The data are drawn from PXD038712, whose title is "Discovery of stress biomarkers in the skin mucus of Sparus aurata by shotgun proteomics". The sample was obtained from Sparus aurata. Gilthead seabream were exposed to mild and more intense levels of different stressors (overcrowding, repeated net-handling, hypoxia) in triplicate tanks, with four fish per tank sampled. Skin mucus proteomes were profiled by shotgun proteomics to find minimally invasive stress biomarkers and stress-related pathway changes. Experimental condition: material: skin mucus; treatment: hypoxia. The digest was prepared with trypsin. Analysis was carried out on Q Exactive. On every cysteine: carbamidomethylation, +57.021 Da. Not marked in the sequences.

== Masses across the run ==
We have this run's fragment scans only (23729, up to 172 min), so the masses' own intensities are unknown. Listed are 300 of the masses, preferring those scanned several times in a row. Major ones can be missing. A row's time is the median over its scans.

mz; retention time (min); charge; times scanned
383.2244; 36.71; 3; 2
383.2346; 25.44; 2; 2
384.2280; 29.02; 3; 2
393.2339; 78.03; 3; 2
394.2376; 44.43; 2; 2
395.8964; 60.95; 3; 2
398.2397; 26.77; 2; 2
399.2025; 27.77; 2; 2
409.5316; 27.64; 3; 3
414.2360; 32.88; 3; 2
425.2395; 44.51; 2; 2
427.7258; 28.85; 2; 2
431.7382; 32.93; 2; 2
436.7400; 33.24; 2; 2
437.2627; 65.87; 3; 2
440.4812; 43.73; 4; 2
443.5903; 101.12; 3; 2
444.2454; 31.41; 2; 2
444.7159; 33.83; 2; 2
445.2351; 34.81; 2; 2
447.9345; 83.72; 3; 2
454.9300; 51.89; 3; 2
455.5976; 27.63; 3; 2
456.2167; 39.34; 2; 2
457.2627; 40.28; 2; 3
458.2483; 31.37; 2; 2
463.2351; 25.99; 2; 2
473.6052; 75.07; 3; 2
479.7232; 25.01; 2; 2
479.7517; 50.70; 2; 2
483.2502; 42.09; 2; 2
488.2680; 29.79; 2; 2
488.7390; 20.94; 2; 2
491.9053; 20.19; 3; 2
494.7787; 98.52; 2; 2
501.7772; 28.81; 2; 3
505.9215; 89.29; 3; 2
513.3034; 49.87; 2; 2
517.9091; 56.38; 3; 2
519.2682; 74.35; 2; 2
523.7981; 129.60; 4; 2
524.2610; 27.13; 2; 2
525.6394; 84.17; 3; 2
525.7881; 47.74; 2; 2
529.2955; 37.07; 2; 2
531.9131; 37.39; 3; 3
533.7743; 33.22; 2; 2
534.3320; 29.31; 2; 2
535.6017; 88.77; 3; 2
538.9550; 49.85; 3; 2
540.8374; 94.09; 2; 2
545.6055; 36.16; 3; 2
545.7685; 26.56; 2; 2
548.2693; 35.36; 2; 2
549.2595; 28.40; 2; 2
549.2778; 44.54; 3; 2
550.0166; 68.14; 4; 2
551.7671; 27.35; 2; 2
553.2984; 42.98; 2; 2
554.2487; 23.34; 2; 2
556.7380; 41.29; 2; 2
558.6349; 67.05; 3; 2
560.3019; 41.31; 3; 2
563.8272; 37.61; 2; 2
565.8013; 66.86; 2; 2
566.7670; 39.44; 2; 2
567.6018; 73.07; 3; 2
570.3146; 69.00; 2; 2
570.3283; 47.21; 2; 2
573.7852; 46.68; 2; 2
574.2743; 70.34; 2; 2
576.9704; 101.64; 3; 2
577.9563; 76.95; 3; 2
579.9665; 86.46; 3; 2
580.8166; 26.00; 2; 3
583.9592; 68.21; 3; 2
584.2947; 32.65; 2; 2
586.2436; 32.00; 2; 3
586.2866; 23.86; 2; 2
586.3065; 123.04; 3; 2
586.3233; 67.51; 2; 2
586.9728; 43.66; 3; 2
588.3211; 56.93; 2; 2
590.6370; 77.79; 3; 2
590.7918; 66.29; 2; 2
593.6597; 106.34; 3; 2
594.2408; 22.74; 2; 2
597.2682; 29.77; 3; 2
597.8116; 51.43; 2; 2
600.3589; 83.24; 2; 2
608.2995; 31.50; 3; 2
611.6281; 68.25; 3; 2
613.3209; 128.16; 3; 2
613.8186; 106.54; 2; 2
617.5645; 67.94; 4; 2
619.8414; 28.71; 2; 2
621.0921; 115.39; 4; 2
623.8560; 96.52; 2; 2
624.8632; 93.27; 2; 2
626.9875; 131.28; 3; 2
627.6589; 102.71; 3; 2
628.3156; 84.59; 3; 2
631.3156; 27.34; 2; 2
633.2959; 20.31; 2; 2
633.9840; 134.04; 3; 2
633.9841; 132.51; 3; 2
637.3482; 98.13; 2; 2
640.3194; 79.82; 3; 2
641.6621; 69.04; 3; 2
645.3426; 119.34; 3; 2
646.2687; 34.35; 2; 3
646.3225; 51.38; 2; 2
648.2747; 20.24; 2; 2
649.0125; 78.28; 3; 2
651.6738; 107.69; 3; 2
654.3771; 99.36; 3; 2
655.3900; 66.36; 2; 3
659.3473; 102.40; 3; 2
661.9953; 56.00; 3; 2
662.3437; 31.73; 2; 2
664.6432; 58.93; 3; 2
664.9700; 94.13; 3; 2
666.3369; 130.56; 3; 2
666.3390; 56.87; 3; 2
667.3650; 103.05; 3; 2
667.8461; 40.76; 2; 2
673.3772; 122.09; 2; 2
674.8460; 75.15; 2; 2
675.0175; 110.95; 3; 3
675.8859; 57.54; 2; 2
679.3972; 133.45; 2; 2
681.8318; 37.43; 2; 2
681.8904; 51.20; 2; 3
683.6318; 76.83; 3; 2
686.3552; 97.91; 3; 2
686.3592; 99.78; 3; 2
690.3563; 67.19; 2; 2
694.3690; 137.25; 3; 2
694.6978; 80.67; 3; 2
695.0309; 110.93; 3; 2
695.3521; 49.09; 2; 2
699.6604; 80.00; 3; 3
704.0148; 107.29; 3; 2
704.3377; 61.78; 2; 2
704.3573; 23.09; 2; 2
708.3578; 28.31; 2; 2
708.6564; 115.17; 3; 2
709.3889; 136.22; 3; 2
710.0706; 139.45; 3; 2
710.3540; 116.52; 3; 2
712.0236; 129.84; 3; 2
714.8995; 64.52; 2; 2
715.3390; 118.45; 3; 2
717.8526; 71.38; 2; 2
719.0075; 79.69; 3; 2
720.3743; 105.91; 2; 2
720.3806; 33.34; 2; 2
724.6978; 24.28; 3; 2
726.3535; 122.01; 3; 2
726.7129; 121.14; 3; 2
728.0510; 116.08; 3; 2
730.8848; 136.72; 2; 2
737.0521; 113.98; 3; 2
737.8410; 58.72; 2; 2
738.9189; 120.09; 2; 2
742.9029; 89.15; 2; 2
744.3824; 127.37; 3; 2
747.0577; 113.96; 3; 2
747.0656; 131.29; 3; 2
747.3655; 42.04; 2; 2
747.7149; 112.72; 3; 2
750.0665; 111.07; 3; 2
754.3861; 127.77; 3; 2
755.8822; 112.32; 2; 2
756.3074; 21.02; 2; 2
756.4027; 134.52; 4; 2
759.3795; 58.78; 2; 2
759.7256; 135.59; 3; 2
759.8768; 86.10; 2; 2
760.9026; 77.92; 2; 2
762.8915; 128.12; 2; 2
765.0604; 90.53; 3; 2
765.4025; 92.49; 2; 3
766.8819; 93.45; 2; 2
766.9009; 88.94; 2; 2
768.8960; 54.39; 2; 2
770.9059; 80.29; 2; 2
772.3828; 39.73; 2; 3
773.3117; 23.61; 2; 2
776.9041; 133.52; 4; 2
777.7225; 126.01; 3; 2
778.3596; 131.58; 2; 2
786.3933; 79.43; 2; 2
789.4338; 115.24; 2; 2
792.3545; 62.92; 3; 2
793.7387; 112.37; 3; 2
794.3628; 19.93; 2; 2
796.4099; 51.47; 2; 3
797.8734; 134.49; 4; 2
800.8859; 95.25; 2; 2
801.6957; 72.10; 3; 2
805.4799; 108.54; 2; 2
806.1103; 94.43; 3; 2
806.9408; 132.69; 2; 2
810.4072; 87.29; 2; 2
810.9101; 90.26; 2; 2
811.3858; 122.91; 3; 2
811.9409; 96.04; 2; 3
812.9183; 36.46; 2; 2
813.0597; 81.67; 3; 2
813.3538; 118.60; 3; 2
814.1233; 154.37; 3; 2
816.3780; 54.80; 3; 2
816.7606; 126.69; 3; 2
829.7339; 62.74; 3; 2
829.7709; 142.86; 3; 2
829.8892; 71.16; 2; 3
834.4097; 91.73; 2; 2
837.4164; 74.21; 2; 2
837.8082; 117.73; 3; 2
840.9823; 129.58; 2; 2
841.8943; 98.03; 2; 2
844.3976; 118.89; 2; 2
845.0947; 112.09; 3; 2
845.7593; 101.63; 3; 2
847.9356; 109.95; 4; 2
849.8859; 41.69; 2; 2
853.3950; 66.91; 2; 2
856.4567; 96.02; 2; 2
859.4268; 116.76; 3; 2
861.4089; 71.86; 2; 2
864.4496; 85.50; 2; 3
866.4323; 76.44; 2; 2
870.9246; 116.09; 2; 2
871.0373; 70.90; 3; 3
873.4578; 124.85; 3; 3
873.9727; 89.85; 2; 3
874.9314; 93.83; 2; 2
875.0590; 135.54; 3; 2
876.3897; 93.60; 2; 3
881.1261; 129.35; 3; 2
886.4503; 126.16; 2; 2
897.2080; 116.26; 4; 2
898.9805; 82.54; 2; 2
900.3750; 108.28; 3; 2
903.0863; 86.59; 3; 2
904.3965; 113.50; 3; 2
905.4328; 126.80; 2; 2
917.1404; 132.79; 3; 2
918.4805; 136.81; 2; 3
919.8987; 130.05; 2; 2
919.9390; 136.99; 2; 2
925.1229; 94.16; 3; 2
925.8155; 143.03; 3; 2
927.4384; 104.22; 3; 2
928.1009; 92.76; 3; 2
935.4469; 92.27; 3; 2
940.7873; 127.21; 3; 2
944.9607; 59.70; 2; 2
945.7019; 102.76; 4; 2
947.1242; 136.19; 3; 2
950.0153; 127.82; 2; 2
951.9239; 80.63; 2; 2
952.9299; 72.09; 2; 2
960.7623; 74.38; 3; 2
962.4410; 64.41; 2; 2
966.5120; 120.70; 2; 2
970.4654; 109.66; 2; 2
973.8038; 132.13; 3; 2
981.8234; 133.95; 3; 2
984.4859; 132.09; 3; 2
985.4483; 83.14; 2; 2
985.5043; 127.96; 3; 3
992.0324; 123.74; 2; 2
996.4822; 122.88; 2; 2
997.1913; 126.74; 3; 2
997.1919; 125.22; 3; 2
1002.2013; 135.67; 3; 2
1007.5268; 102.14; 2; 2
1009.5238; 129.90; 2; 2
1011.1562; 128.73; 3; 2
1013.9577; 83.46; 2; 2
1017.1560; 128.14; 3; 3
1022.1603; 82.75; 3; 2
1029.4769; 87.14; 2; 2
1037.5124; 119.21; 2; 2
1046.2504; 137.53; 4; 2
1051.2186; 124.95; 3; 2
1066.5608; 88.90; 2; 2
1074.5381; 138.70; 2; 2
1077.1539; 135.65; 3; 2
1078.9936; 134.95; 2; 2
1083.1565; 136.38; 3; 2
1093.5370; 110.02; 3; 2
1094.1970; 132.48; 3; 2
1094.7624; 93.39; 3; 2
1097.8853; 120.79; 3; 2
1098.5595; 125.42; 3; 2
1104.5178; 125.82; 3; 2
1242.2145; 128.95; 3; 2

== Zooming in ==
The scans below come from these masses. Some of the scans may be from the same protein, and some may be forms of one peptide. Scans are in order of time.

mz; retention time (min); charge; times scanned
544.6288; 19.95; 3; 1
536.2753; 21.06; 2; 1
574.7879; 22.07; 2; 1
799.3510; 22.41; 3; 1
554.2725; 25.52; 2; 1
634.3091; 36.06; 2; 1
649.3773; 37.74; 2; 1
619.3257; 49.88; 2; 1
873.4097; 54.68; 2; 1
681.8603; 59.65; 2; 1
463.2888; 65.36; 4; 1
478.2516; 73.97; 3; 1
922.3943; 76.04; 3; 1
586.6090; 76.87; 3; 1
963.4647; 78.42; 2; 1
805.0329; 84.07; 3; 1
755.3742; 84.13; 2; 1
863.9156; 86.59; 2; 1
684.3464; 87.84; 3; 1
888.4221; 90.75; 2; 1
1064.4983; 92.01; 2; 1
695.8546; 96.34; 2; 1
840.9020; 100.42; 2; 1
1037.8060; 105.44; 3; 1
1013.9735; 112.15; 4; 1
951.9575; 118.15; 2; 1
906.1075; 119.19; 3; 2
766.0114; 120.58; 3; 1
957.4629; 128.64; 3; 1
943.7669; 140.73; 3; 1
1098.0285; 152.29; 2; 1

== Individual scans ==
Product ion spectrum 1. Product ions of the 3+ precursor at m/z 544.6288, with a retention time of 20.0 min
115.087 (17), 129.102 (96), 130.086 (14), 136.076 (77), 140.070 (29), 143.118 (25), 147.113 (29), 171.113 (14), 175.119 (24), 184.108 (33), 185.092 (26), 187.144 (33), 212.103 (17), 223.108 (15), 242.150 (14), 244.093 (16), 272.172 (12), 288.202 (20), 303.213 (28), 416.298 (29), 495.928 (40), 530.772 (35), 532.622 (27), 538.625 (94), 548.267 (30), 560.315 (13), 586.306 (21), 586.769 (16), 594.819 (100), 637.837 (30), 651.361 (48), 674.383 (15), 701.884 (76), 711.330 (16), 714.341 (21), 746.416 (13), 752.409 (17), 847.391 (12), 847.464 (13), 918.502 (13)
Proposed peptides:
1. QTTITRQEEEIRK (confidence 99%)
Interpreted peaks: 129.102 (y1-18), 130.086 (y1-17), 147.113 (y1), 212.103 (b2-18), 303.213 (y2), 416.298 (y3), 538.625 (precursor-18^3), 586.306 (y9-17^2), 594.819 (y9^2), 651.361 (y10^2), 674.383 (y5), 701.884 (y11^2), 752.409 (y12^2)

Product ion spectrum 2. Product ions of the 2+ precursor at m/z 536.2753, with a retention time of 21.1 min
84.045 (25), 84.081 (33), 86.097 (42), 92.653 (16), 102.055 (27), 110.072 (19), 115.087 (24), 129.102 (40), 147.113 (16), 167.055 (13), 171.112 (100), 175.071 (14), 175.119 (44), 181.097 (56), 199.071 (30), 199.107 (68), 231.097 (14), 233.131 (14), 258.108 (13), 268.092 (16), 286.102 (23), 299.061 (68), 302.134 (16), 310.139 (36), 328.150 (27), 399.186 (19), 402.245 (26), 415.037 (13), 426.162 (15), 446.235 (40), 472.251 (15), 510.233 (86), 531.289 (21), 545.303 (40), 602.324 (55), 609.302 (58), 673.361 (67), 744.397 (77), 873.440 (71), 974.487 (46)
Proposed peptides:
1. PTEAAAEINR (confidence 99%)
Interpreted peaks: 84.045 (Imm-E-18), 86.097 (Imm-L/I), 102.055 (Imm-E), 171.112 (a2), 175.119 (y1), 181.097 (b2-18), 199.107 (b2), 231.097 (internal TE), 302.134 (internal TEA), 310.139 (b3-18), 328.150 (b3), 399.186 (b4), 402.245 (y3), 531.289 (y4), 602.324 (y5), 673.361 (y6), 744.397 (y7), 873.440 (y8), 974.487 (y9)

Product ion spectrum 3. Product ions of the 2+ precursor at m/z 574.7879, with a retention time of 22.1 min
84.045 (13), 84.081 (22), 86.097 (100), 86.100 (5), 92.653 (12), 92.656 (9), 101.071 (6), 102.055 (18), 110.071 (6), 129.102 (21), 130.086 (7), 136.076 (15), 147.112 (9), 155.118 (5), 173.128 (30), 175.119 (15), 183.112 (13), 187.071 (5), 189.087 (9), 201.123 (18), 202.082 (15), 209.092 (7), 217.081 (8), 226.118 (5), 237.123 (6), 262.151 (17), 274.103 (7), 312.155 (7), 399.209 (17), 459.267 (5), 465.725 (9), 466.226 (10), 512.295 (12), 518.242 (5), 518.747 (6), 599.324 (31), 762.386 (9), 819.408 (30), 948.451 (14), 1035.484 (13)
Proposed peptides:
1. LSEGYSIHSR (confidence 99%)
Interpreted peaks: 84.045 (Imm-E-18), 86.097 (Imm-L/I), 102.055 (Imm-E), 110.071 (Imm-H), 136.076 (Imm-Y), 173.128 (a2), 175.119 (y1), 183.112 (b2-18), 187.071 (internal EG), 189.087 (internal SE-28), 201.123 (b2), 217.081 (internal SE), 262.151 (y2), 274.103 (internal SEG), 312.155 (b3-18), 399.209 (y3), 465.725 (y8-18^2), 466.226 (y8-18^2 iso1), 512.295 (y4), 518.242 (y9^2), 518.747 (y9^2 iso1), 599.324 (y5), 762.386 (y6), 819.408 (y7), 948.451 (y8), 1035.484 (y9)

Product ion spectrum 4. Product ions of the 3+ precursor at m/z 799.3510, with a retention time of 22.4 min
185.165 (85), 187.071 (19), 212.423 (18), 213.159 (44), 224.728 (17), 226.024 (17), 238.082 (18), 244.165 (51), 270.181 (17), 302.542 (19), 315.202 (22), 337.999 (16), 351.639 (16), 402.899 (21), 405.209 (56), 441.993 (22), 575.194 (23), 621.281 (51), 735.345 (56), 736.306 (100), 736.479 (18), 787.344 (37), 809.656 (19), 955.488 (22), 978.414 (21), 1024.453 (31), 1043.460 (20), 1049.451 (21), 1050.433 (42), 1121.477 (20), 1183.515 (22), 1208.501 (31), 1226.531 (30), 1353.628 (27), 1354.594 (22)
Proposed peptides:
1. LVGEGESDAQGQ(+0.98)SASSRDSEGGGSK (confidence 40%)
2. LVGEGESDAQ(+0.98)GQSASSRDSEGGGSK (confidence 35%)
3. LVGEGESDAQGQSASSRDSEGGGSK selected as M+1 (confidence 10%)
4. another sequence or form (confidence 15%)
Either deamidation, or the instrument picked a heavier isotope.
Interpreted peaks, assuming the first: 185.165 (a2), 187.071 (internal GE), 213.159 (b2), 270.181 (b3), 405.209 (y5), 621.281 (y7), 736.306 (y8), 787.344 (b8), 1043.460 (b11), 1049.451 (y11-17)

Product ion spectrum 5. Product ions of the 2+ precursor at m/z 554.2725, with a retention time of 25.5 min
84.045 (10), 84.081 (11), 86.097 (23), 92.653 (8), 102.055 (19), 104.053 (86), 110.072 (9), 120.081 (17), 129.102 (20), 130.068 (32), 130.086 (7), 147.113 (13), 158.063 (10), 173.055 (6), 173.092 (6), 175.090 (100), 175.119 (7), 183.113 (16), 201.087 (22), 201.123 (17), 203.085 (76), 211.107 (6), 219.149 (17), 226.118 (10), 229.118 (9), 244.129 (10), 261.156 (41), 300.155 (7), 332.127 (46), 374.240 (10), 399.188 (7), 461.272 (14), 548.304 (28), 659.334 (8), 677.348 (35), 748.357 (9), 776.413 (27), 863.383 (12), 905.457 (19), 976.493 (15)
Proposed peptides:
1. MAEVESSINK (confidence 99%)
Interpreted peaks: 84.045 (Imm-E-18), 84.081 (Imm-K-17), 86.097 (Imm-L/I), 102.055 (Imm-E), 104.053 (Imm-M), 129.102 (y1-18), 130.086 (y1-17), 147.113 (y1), 173.092 (internal AE-28), 175.090 (a2), 183.113 (internal SI-18), 201.087 (internal AE), 201.123 (internal SI), 203.085 (b2), 211.107 (internal EV-18), 229.118 (internal EV), 244.129 (y2-17), 261.156 (y2), 300.155 (internal AEV), 332.127 (b3), 374.240 (y3), 461.272 (y4), 548.304 (y5), 659.334 (y6-18), 677.348 (y6), 776.413 (y7), 905.457 (y8), 976.493 (y9)

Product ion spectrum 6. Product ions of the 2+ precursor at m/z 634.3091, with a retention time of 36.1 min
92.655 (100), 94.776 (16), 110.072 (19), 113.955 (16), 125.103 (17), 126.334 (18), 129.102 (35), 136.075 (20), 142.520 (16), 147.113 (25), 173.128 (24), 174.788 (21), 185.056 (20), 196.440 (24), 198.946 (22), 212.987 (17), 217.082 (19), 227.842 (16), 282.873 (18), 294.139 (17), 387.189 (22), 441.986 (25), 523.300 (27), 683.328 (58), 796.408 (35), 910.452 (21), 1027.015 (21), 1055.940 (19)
Proposed peptides:
1. EDLNLCGYRK (confidence 99%)
Interpreted peaks: 129.102 (y1-18), 136.075 (Imm-Y), 147.113 (y1), 217.082 (a2), 523.300 (y4), 683.328 (y5), 796.408 (y6), 910.452 (y7)

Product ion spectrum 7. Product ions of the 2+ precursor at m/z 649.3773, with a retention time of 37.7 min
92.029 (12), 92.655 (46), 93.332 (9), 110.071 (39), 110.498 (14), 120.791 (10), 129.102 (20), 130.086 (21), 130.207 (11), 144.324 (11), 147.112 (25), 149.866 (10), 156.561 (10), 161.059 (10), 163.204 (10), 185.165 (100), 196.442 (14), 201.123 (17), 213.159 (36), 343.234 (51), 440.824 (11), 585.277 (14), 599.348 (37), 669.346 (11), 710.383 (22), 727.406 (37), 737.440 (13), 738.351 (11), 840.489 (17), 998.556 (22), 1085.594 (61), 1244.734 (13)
Proposed peptides:
1. VLSGTIQAGQPVK (confidence 99%)
Interpreted peaks: 129.102 (y1-18), 130.086 (y1-17), 147.112 (y1), 185.165 (a2), 201.123 (internal LS), 213.159 (b2), 343.234 (y3), 599.348 (y6), 710.383 (y7-17), 727.406 (y7), 840.489 (y8), 998.556 (y10), 1085.594 (y11)

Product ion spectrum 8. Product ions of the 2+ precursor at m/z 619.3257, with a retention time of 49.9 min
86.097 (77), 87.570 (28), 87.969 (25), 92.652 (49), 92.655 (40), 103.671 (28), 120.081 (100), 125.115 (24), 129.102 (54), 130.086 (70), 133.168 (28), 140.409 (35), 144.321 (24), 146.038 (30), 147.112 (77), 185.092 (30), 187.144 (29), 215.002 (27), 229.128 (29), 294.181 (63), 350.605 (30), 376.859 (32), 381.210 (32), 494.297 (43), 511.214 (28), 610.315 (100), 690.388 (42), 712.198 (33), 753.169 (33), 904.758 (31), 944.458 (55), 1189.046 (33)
Proposed peptides:
1. ETLERDLSFK (confidence 90%)
Interpreted peaks: 86.097 (Imm-L/I), 120.081 (Imm-F), 129.102 (y1-18), 130.086 (y1-17), 147.112 (y1), 294.181 (y2), 381.210 (y3), 494.297 (y4), 610.315 (precursor-18^2), 944.458 (b8)

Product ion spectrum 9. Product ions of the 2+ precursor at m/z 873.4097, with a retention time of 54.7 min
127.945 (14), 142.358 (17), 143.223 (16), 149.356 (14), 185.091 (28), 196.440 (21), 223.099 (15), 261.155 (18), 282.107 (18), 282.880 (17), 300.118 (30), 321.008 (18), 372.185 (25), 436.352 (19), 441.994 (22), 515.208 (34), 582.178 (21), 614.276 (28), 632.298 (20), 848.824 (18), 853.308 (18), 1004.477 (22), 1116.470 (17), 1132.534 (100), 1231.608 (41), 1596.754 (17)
Proposed peptides:
1. DPSSQVGACIVNQENK (confidence 90%)
Interpreted peaks: 185.091 (a2), 261.155 (y2), 282.107 (b3-18), 300.118 (b3), 372.185 (y3-18), 515.208 (b5), 614.276 (b6), 632.298 (y5), 1004.477 (y8), 1132.534 (y10), 1231.608 (y11)

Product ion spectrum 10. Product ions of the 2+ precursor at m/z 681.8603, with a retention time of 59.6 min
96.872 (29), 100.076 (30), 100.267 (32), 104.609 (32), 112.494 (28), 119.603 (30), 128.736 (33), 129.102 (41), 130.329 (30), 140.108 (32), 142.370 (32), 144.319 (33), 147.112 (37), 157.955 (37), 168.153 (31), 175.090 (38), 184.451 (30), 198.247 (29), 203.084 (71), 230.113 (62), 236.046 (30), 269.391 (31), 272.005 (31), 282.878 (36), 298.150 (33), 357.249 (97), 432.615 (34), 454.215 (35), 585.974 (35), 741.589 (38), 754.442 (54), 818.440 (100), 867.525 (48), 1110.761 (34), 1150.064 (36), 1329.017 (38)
Proposed peptides:
1. MATQLSGAVM(+15.99)PIK (confidence 90%)
Interpreted peaks: 129.102 (y1-18), 147.112 (y1), 175.090 (a2), 203.084 (b2), 357.249 (y3), 754.442 (y8-64), 818.440 (y8), 867.525 (y9-64)

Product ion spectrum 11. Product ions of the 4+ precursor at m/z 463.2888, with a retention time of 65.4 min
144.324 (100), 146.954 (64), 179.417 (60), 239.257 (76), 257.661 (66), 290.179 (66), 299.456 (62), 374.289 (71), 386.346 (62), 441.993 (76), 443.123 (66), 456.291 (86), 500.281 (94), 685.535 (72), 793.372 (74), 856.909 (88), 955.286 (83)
Proposed peptides:
1. ELVTVQLRPRLERLK (confidence 60%)
2. another sequence or form (confidence 40%)
Interpreted peaks: 456.291 (y7^2)

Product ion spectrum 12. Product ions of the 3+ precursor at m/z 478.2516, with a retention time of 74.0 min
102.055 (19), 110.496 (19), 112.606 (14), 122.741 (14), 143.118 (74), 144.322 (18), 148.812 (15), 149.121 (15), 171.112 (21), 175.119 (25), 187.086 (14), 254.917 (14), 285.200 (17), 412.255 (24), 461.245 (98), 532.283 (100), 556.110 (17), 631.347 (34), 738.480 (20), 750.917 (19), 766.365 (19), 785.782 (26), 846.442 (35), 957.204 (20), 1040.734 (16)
Proposed peptides:
1. GLTSDLSQVAGSAAR (confidence 90%)
Interpreted peaks: 143.118 (a2), 171.112 (b2), 175.119 (y1), 461.245 (y5), 532.283 (y6), 631.347 (y7), 846.442 (y9)

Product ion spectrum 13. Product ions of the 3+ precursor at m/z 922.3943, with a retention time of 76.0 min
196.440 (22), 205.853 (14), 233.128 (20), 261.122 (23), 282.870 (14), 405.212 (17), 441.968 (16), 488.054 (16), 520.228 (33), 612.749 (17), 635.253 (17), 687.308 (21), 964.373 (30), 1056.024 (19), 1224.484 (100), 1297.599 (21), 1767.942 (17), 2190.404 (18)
Proposed peptides:
1. YIQANGGIDTEESYPYEAEDGQCR (confidence 60%)
2. another sequence or form (confidence 40%)
Interpreted peaks: 233.128 (internal YP-28), 261.122 (internal YP), 405.212 (b3), 520.228 (y4), 612.749 (y10^2), 635.253 (y5), 687.308 (b7-17), 964.373 (y8), 1224.484 (y10)

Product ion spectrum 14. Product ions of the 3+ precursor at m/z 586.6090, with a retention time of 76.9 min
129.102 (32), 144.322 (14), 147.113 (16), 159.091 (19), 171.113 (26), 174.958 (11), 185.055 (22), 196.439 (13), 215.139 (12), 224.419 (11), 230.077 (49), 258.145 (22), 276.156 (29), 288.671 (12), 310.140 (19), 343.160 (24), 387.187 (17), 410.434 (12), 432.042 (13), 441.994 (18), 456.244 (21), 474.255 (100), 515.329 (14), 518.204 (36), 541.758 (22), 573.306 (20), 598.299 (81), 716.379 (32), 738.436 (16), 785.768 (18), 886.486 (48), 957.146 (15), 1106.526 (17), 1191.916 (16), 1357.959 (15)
Proposed peptides:
1. DNFWLTREEYQEK (confidence 90%)
Interpreted peaks: 129.102 (y1-18), 147.113 (y1), 159.091 (Imm-W), 230.077 (b2), 258.145 (y2-18), 276.156 (y2), 387.187 (y3-17), 541.758 (y8^2), 598.299 (y9^2)
Another precursor seems to contribute: GDLGIEIPTEK [z=2] - 343.160 (b4), 456.244 (b5), 474.255 (y4), 716.379 (y6), 886.486 (y8)

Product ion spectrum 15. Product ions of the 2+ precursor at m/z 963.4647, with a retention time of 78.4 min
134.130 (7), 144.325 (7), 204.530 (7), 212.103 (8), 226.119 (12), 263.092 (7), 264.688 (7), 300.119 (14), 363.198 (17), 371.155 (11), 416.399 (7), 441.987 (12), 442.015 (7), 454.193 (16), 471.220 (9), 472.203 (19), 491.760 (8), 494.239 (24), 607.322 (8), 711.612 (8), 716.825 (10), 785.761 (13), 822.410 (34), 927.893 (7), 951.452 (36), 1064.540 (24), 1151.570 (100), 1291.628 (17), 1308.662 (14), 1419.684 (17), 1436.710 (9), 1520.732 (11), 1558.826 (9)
Proposed peptides:
1. ETSATQ(+0.98)RSLESQLMSTR (confidence 90%)
Interpreted peaks: 300.119 (b3-18), 363.198 (y3), 371.155 (b4-18), 472.203 (b5-18), 494.239 (y4), 607.322 (y5), 822.410 (y7), 951.452 (y8), 1064.540 (y9), 1151.570 (y10), 1419.684 (y12-17), 1436.710 (y12), 1520.732 (y13-17)

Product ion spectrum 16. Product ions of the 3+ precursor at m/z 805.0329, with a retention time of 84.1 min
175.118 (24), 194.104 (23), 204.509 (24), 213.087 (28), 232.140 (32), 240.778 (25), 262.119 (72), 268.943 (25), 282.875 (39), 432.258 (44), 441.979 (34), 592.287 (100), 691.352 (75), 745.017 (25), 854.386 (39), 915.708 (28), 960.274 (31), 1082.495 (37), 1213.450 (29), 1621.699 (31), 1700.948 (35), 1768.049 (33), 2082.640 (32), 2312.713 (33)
Proposed peptides:
1. VLGENYTLEDEEDSQVCTVGR (confidence 90%)
Interpreted peaks: 175.118 (y1), 232.140 (y2), 432.258 (y4), 592.287 (y5), 691.352 (y6)

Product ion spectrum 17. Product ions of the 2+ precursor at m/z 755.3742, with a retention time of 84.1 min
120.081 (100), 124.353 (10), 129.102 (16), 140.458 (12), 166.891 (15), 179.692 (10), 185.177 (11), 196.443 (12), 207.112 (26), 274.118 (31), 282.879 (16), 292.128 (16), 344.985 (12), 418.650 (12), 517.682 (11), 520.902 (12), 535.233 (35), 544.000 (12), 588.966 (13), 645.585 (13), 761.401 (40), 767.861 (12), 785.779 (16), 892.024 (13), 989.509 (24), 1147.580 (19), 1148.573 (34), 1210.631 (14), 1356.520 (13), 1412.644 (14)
Proposed peptides:
1. FSGASADILLSEGDK (confidence 90%)
Interpreted peaks: 120.081 (Imm-F), 129.102 (y1-18), 207.112 (a2), 274.118 (b3-18), 292.128 (b3), 535.233 (y5), 761.401 (y7), 989.509 (y9), 1147.580 (y11)

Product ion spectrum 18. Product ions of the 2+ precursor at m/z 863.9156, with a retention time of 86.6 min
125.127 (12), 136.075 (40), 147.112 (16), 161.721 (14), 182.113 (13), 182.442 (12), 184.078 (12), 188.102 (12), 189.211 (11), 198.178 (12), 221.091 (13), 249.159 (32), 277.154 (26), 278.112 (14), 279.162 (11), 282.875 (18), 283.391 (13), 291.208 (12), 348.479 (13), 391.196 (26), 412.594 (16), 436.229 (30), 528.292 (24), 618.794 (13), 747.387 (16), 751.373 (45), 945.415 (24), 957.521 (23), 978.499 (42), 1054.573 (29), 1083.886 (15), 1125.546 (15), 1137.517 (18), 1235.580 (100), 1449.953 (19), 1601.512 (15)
Proposed peptides:
1. IYNTPCGAVSIDFNR (confidence 90%)
Interpreted peaks: 136.075 (Imm-Y), 249.159 (a2), 277.154 (b2), 278.112 (internal YN), 391.196 (b3), 436.229 (y3), 751.373 (y6), 978.499 (y9), 1235.580 (y11)

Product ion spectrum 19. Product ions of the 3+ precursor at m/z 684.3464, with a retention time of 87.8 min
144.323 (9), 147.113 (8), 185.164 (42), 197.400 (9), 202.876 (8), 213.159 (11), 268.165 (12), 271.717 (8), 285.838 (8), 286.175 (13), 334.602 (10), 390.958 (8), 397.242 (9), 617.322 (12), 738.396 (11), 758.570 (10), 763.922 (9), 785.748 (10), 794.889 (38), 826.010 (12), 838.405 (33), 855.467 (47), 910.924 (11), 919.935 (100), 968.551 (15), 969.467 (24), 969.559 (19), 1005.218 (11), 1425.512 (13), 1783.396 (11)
Proposed peptides:
1. IVYSPEEARDISSQMIGR (confidence 90%)
Interpreted peaks: 185.164 (a2), 213.159 (b2), 617.322 (y11^2), 794.889 (y14^2), 838.405 (y15^2), 910.924 (y16-18^2), 919.935 (y16^2), 969.467 (y17^2)

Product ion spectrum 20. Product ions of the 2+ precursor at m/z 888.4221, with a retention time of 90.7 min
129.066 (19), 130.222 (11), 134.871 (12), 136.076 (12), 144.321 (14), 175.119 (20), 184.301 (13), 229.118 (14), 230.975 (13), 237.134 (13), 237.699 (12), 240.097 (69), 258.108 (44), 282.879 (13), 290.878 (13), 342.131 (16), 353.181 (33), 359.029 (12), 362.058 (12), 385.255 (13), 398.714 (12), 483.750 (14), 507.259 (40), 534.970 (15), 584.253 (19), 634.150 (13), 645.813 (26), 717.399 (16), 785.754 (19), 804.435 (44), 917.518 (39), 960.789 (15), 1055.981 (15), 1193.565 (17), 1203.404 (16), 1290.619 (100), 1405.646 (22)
Proposed peptides:
1. EQLDPDELETVTMQK (confidence 90%)
Interpreted peaks: 229.118 (internal LD), 240.097 (b2-18), 258.108 (b2), 342.131 (internal PDE), 353.181 (b3-18), 507.259 (y4), 584.253 (internal PDELE), 645.813 (y11^2), 1193.565 (y10), 1290.619 (y11), 1405.646 (y12)

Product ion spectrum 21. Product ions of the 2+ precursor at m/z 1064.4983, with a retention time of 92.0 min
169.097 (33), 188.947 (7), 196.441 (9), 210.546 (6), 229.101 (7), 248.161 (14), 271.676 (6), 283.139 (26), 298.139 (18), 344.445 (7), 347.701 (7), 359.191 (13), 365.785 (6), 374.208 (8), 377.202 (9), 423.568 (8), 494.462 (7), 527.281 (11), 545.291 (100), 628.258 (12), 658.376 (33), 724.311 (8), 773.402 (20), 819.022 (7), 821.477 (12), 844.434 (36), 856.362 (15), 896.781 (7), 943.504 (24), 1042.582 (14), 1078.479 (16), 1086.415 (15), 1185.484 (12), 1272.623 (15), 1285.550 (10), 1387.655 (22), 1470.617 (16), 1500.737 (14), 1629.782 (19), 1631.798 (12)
Proposed peptides:
1. PANSEELDDDVVADLPAETK (confidence 90%)
Interpreted peaks: 169.097 (b2), 248.161 (y2), 283.139 (b3), 298.139 (internal PAE), 359.191 (y3-18), 377.202 (y3), 527.281 (y5-18), 545.291 (y5), 628.258 (b6), 658.376 (y6), 724.311 (b7-17), 773.402 (y7), 844.434 (y8), 856.362 (b8), 943.504 (y9), 1042.582 (y10), 1086.415 (b10), 1185.484 (b11), 1272.623 (y12), 1387.655 (y13), 1470.617 (b14), 1500.737 (y14), 1629.782 (y15)

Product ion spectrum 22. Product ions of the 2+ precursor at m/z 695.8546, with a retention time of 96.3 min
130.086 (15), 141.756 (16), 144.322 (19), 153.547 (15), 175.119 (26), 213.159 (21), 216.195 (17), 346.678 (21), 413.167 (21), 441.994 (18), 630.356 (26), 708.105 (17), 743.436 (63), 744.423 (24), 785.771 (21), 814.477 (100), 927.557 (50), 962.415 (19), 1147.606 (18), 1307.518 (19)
Proposed peptides:
1. ESSCLALNDLIR (confidence 90%)
Interpreted peaks: 175.119 (y1), 630.356 (y5), 743.436 (y6), 814.477 (y7), 927.557 (y8)

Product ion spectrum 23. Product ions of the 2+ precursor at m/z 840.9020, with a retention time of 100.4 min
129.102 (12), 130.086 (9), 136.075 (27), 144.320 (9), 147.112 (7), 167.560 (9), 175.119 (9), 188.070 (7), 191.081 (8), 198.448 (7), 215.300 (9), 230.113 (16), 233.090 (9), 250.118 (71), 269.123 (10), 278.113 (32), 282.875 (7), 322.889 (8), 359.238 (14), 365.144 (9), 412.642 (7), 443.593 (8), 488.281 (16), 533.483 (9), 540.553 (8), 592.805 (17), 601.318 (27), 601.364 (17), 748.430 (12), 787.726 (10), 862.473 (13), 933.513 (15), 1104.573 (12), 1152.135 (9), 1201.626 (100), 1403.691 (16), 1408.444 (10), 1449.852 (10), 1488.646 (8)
Proposed peptides:
1. NYSDPGNANFLEAIR (confidence 99%)
Interpreted peaks: 136.075 (Imm-Y), 175.119 (y1), 250.118 (a2), 269.123 (internal PGN), 278.113 (b2), 359.238 (y3), 365.144 (b3), 488.281 (y4), 592.805 (y11-17^2), 601.318 (y11^2), 601.364 (y5), 748.430 (y6), 862.473 (y7), 933.513 (y8), 1104.573 (y10), 1201.626 (y11), 1403.691 (y13)

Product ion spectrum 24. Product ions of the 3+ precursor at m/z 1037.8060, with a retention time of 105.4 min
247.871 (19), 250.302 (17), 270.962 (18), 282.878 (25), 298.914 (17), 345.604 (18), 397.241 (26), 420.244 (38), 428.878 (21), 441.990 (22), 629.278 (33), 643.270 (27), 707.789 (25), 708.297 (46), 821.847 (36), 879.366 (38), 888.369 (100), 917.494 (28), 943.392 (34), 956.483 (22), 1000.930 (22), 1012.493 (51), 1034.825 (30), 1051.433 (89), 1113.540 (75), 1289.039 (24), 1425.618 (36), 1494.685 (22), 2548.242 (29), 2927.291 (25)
Proposed peptides:
1. (+42.01)-AADSRTEDYPHEIDDQLTGFDSSVSSVK (confidence 90%)
Interpreted peaks: 420.244 (y4), 643.270 (b11^2), 707.789 (b12^2), 821.847 (b14^2), 879.366 (b15^2), 888.369 (b8), 943.392 (b16^2), 1012.493 (y10), 1051.433 (b9), 1113.540 (y11), 2927.291 (y26)

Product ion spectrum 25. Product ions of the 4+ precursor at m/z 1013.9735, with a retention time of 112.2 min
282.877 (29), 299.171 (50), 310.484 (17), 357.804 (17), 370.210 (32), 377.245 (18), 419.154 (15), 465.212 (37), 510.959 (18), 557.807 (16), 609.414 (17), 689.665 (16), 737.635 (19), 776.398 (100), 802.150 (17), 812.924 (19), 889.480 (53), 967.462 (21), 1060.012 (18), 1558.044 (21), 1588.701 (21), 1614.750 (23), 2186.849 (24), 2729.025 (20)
Proposed peptides:
1. ANIAPAPAQAPAHPTSTTPEFDDEFDDEEVLPTIGTCK (confidence 60%)
2. another sequence or form (confidence 40%)
Interpreted peaks: 299.171 (b3), 370.210 (b4), 465.212 (y4), 776.398 (y7), 889.480 (y8)

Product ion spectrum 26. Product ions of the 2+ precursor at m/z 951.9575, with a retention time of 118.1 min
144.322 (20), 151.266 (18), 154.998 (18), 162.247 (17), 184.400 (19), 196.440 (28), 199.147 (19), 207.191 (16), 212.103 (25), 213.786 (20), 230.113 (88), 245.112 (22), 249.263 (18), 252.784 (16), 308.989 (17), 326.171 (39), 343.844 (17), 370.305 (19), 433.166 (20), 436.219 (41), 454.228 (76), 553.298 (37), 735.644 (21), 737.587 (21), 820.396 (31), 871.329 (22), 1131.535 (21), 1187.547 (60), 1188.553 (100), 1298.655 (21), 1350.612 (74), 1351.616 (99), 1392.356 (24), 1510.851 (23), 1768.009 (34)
Proposed peptides:
1. (-17.03)-QITQVYGFYDECLRK (confidence 90%)
Interpreted peaks: 326.171 (b3), 436.219 (b4-18), 454.228 (b4), 553.298 (b5), 820.396 (y6), 1187.547 (y9), 1350.612 (y10), 1351.616 (y10 iso1)

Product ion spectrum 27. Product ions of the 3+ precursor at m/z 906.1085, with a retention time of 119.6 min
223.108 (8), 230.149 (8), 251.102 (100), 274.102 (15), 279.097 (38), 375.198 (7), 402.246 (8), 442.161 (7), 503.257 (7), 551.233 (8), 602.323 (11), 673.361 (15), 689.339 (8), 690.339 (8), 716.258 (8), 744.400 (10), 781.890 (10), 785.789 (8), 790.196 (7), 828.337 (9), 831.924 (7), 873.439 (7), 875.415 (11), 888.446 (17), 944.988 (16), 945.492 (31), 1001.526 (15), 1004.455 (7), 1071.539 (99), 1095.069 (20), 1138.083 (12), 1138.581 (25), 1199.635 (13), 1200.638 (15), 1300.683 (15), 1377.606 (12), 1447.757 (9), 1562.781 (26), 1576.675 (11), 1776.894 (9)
Compared with scan 2, the neutral mass is about 1644.77 Da heavier. The peaks in common include scan 2's y3, y5, y6, y7 and y8.
Proposed peptides:
1. DYYSGEILNVDFTKPTEAAAEINR (confidence 99%)
Interpreted peaks: 230.149 (internal TK), 251.102 (a2), 274.102 (internal SGE), 279.097 (b2), 402.246 (y3), 442.161 (b3), 602.323 (y5), 673.361 (y6), 744.400 (y7), 781.890 (y14^2), 828.337 (b7), 873.439 (y8), 888.446 (y16^2), 944.988 (y17^2), 945.492 (y17^2 iso1), 1001.526 (y18^2), 1071.539 (y10), 1138.083 (y21^2), 1138.581 (y21^2 iso1), 1199.635 (y11), 1200.638 (y11 iso1), 1300.683 (y12), 1447.757 (y13), 1562.781 (y14)

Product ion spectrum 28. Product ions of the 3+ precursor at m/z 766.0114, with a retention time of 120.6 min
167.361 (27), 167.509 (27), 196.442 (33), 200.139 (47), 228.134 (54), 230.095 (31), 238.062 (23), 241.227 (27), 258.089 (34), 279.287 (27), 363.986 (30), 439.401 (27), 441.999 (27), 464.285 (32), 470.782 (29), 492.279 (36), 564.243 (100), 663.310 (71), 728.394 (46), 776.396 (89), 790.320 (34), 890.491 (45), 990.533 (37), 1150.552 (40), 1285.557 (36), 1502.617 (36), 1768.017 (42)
Proposed peptides:
1. WAVCDGTPCVCTILVGDNMK (confidence 90%)
Interpreted peaks: 564.243 (y5), 663.310 (y6), 776.396 (y7), 790.320 (b7), 990.533 (y9), 1150.552 (y10), 1502.617 (b13-18)

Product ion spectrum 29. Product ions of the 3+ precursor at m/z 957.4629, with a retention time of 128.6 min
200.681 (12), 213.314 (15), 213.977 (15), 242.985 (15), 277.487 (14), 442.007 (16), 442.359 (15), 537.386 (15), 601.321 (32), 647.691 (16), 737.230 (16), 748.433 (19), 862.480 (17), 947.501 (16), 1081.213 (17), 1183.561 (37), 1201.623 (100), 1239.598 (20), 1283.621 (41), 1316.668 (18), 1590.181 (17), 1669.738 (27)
Compared with scan 23, the neutral mass is about 1189.58 Da heavier. Shared peaks include that scan's y6, y7, y11 and y11^2.
Proposed peptides:
1. TGFSLDNGELRNYSDPGNANFLEAIR (confidence 60%)
2. another sequence or form (confidence 40%)
Interpreted peaks: 601.321 (y11^2), 748.433 (y6), 862.480 (y7), 1183.561 (b22-17^2), 1201.623 (y11), 1239.598 (y22^2), 1316.668 (y12), 1669.738 (b15)

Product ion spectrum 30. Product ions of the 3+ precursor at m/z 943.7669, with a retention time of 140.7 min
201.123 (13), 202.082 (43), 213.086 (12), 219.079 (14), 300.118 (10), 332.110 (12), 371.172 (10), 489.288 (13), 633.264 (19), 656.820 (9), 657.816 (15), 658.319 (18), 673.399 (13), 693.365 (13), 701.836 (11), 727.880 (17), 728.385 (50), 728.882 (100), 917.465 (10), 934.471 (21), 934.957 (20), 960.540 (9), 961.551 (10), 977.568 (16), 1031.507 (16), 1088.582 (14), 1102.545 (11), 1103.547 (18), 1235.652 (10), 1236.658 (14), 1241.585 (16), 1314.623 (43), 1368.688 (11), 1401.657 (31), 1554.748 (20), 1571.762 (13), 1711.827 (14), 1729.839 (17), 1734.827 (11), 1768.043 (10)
Proposed peptides:
1. MSMPSWFDIYGLSPDANEDEAGIKR (confidence 90%)
Interpreted peaks: 219.079 (b2), 300.118 (internal SPD), 332.110 (b3-18), 371.172 (internal PSW), 633.264 (internal PSWFD), 657.816 (y12^2), 658.319 (y12^2 iso1), 673.399 (y6), 917.465 (y8), 1031.507 (y9), 1102.545 (y10), 1314.623 (y12), 1401.657 (y13), 1554.748 (y15-17), 1571.762 (y15), 1734.827 (y16)

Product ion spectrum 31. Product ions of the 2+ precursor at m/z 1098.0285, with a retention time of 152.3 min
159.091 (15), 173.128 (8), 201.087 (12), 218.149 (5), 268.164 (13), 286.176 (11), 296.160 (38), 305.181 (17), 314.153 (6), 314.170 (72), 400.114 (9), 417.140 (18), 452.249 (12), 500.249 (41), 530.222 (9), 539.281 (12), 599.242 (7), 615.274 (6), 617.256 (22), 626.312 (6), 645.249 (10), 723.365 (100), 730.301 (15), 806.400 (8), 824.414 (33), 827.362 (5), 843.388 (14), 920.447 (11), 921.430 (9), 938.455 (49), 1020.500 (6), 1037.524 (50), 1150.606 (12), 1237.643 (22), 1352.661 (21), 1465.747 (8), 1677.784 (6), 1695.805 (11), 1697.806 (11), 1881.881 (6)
Proposed peptides:
1. (+42.01)-ASLWDDLDSLVNTPSSFSAK (confidence 99%)
Interpreted peaks: 159.091 (Imm-W), 201.087 (b2), 218.149 (y2), 286.176 (a3), 296.160 (b3-18), 305.181 (y3), 314.170 (b3), 417.140 (internal WDD), 452.249 (y4), 500.249 (b4), 530.222 (internal LWDD), 539.281 (y5), 615.274 (b5), 626.312 (y6), 723.365 (y7), 730.301 (b6), 806.400 (y8-18), 824.414 (y8), 843.388 (b7), 920.447 (y9-18), 921.430 (y9-17), 938.455 (y9), 1020.500 (y10-17), 1037.524 (y10), 1150.606 (y11), 1237.643 (y12), 1352.661 (y13), 1465.747 (y14), 1677.784 (y16-18), 1695.805 (y16), 1881.881 (y17)

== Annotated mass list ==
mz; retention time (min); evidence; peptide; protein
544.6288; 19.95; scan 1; QTTITRQEEEIRK; pof1b
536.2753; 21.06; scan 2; PTEAAAEINR; SERPINA4
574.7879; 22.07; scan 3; LSEGYSIHSR; PSMB1
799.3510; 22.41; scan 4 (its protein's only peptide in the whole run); LVGEGESDAQGQ(+0.98)SASSRDSEGGGSK (uncertain); PFDN2 (rests on one peptide)
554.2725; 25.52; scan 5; MAEVESSINK; SERPINA4
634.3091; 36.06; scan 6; EDLNLCGYRK; TWF1
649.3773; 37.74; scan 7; VLSGTIQAGQPVK; EFTUD2
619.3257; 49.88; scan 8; ETLERDLSFK; pof1b
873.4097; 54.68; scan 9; DPSSQVGACIVNQENK; DCTD
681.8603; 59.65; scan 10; MATQLSGAVM(+15.99)PIK; RPL13
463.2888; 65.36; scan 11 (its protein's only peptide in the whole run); ELVTVQLRPRLERLK (uncertain); TRIM45, if the peptide is right (rests on one peptide)
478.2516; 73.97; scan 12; GLTSDLSQVAGSAAR; EIF3F
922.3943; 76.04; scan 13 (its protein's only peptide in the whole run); YIQANGGIDTEESYPYEAEDGQCR (uncertain); ctsl.1, if the peptide is right (rests on one peptide)
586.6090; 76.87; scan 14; DNFWLTREEYQEK; ACTR2
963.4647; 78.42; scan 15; ETSATQ(+0.98)RSLESQLMSTR; pof1b
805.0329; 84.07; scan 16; VLGENYTLEDEEDSQVCTVGR; EFTUD2
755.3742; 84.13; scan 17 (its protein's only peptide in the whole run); FSGASADILLSEGDK; ETHE1 (rests on one peptide)
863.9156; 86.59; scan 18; IYNTPCGAVSIDFNR; si:ch211-244b2.4
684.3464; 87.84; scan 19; IVYSPEEARDISSQMIGR; SUCLA2
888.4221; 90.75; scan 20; EQLDPDELETVTMQK; UGGT1
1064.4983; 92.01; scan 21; PANSEELDDDVVADLPAETK; CAPN1
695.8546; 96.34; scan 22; ESSCLALNDLIR; ECPAS
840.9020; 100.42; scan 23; NYSDPGNANFLEAIR; NSFL1C
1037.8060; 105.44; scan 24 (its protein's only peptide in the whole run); (+42.01)-AADSRTEDYPHEIDDQLTGFDSSVSSVK; C1D (rests on one peptide)
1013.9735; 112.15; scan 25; ANIAPAPAQAPAHPTSTTPEFDDEFDDEEVLPTIGTCK (uncertain); FNBP1, if the peptide is right
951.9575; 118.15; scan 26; (-17.03)-QITQVYGFYDECLRK; Serine/threonine-protein phosphatase (A0A671UL29)
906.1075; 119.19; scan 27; DYYSGEILNVDFTKPTEAAAEINR; SERPINA4
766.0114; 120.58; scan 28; WAVCDGTPCVCTILVGDNMK; EPCAM
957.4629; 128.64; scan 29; TGFSLDNGELRNYSDPGNANFLEAIR (uncertain); NSFL1C, if the peptide is right
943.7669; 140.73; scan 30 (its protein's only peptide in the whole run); MSMPSWFDIYGLSPDANEDEAGIKR; LYPLA1 (rests on one peptide)
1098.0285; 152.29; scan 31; (+42.01)-ASLWDDLDSLVNTPSSFSAK; ANXA3

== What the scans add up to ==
- Scans 1, 8 and 15: 3 peptides of POF1B helix-loop-helix domain-containing protein (pof1b, A0A671VT07). These scans cover residues 110-119, 146-162 and 271-283 of its 348 residues.
- Scans 2, 5 and 27: 3 peptides of Serpin peptidase inhibitor, clade A (alpha-1 antiproteinase, antitrypsin), member 1 (SERPINA4, A0A671VHN9). These scans cover residues 182-205 and 306-315 of its 440 residues.
- Scans 7 and 16: 2 peptides of 116 kDa U5 small nuclear ribonucleoprotein component (EFTUD2, A0A671W2B2). These scans cover residues 495-528 of its 971 residues.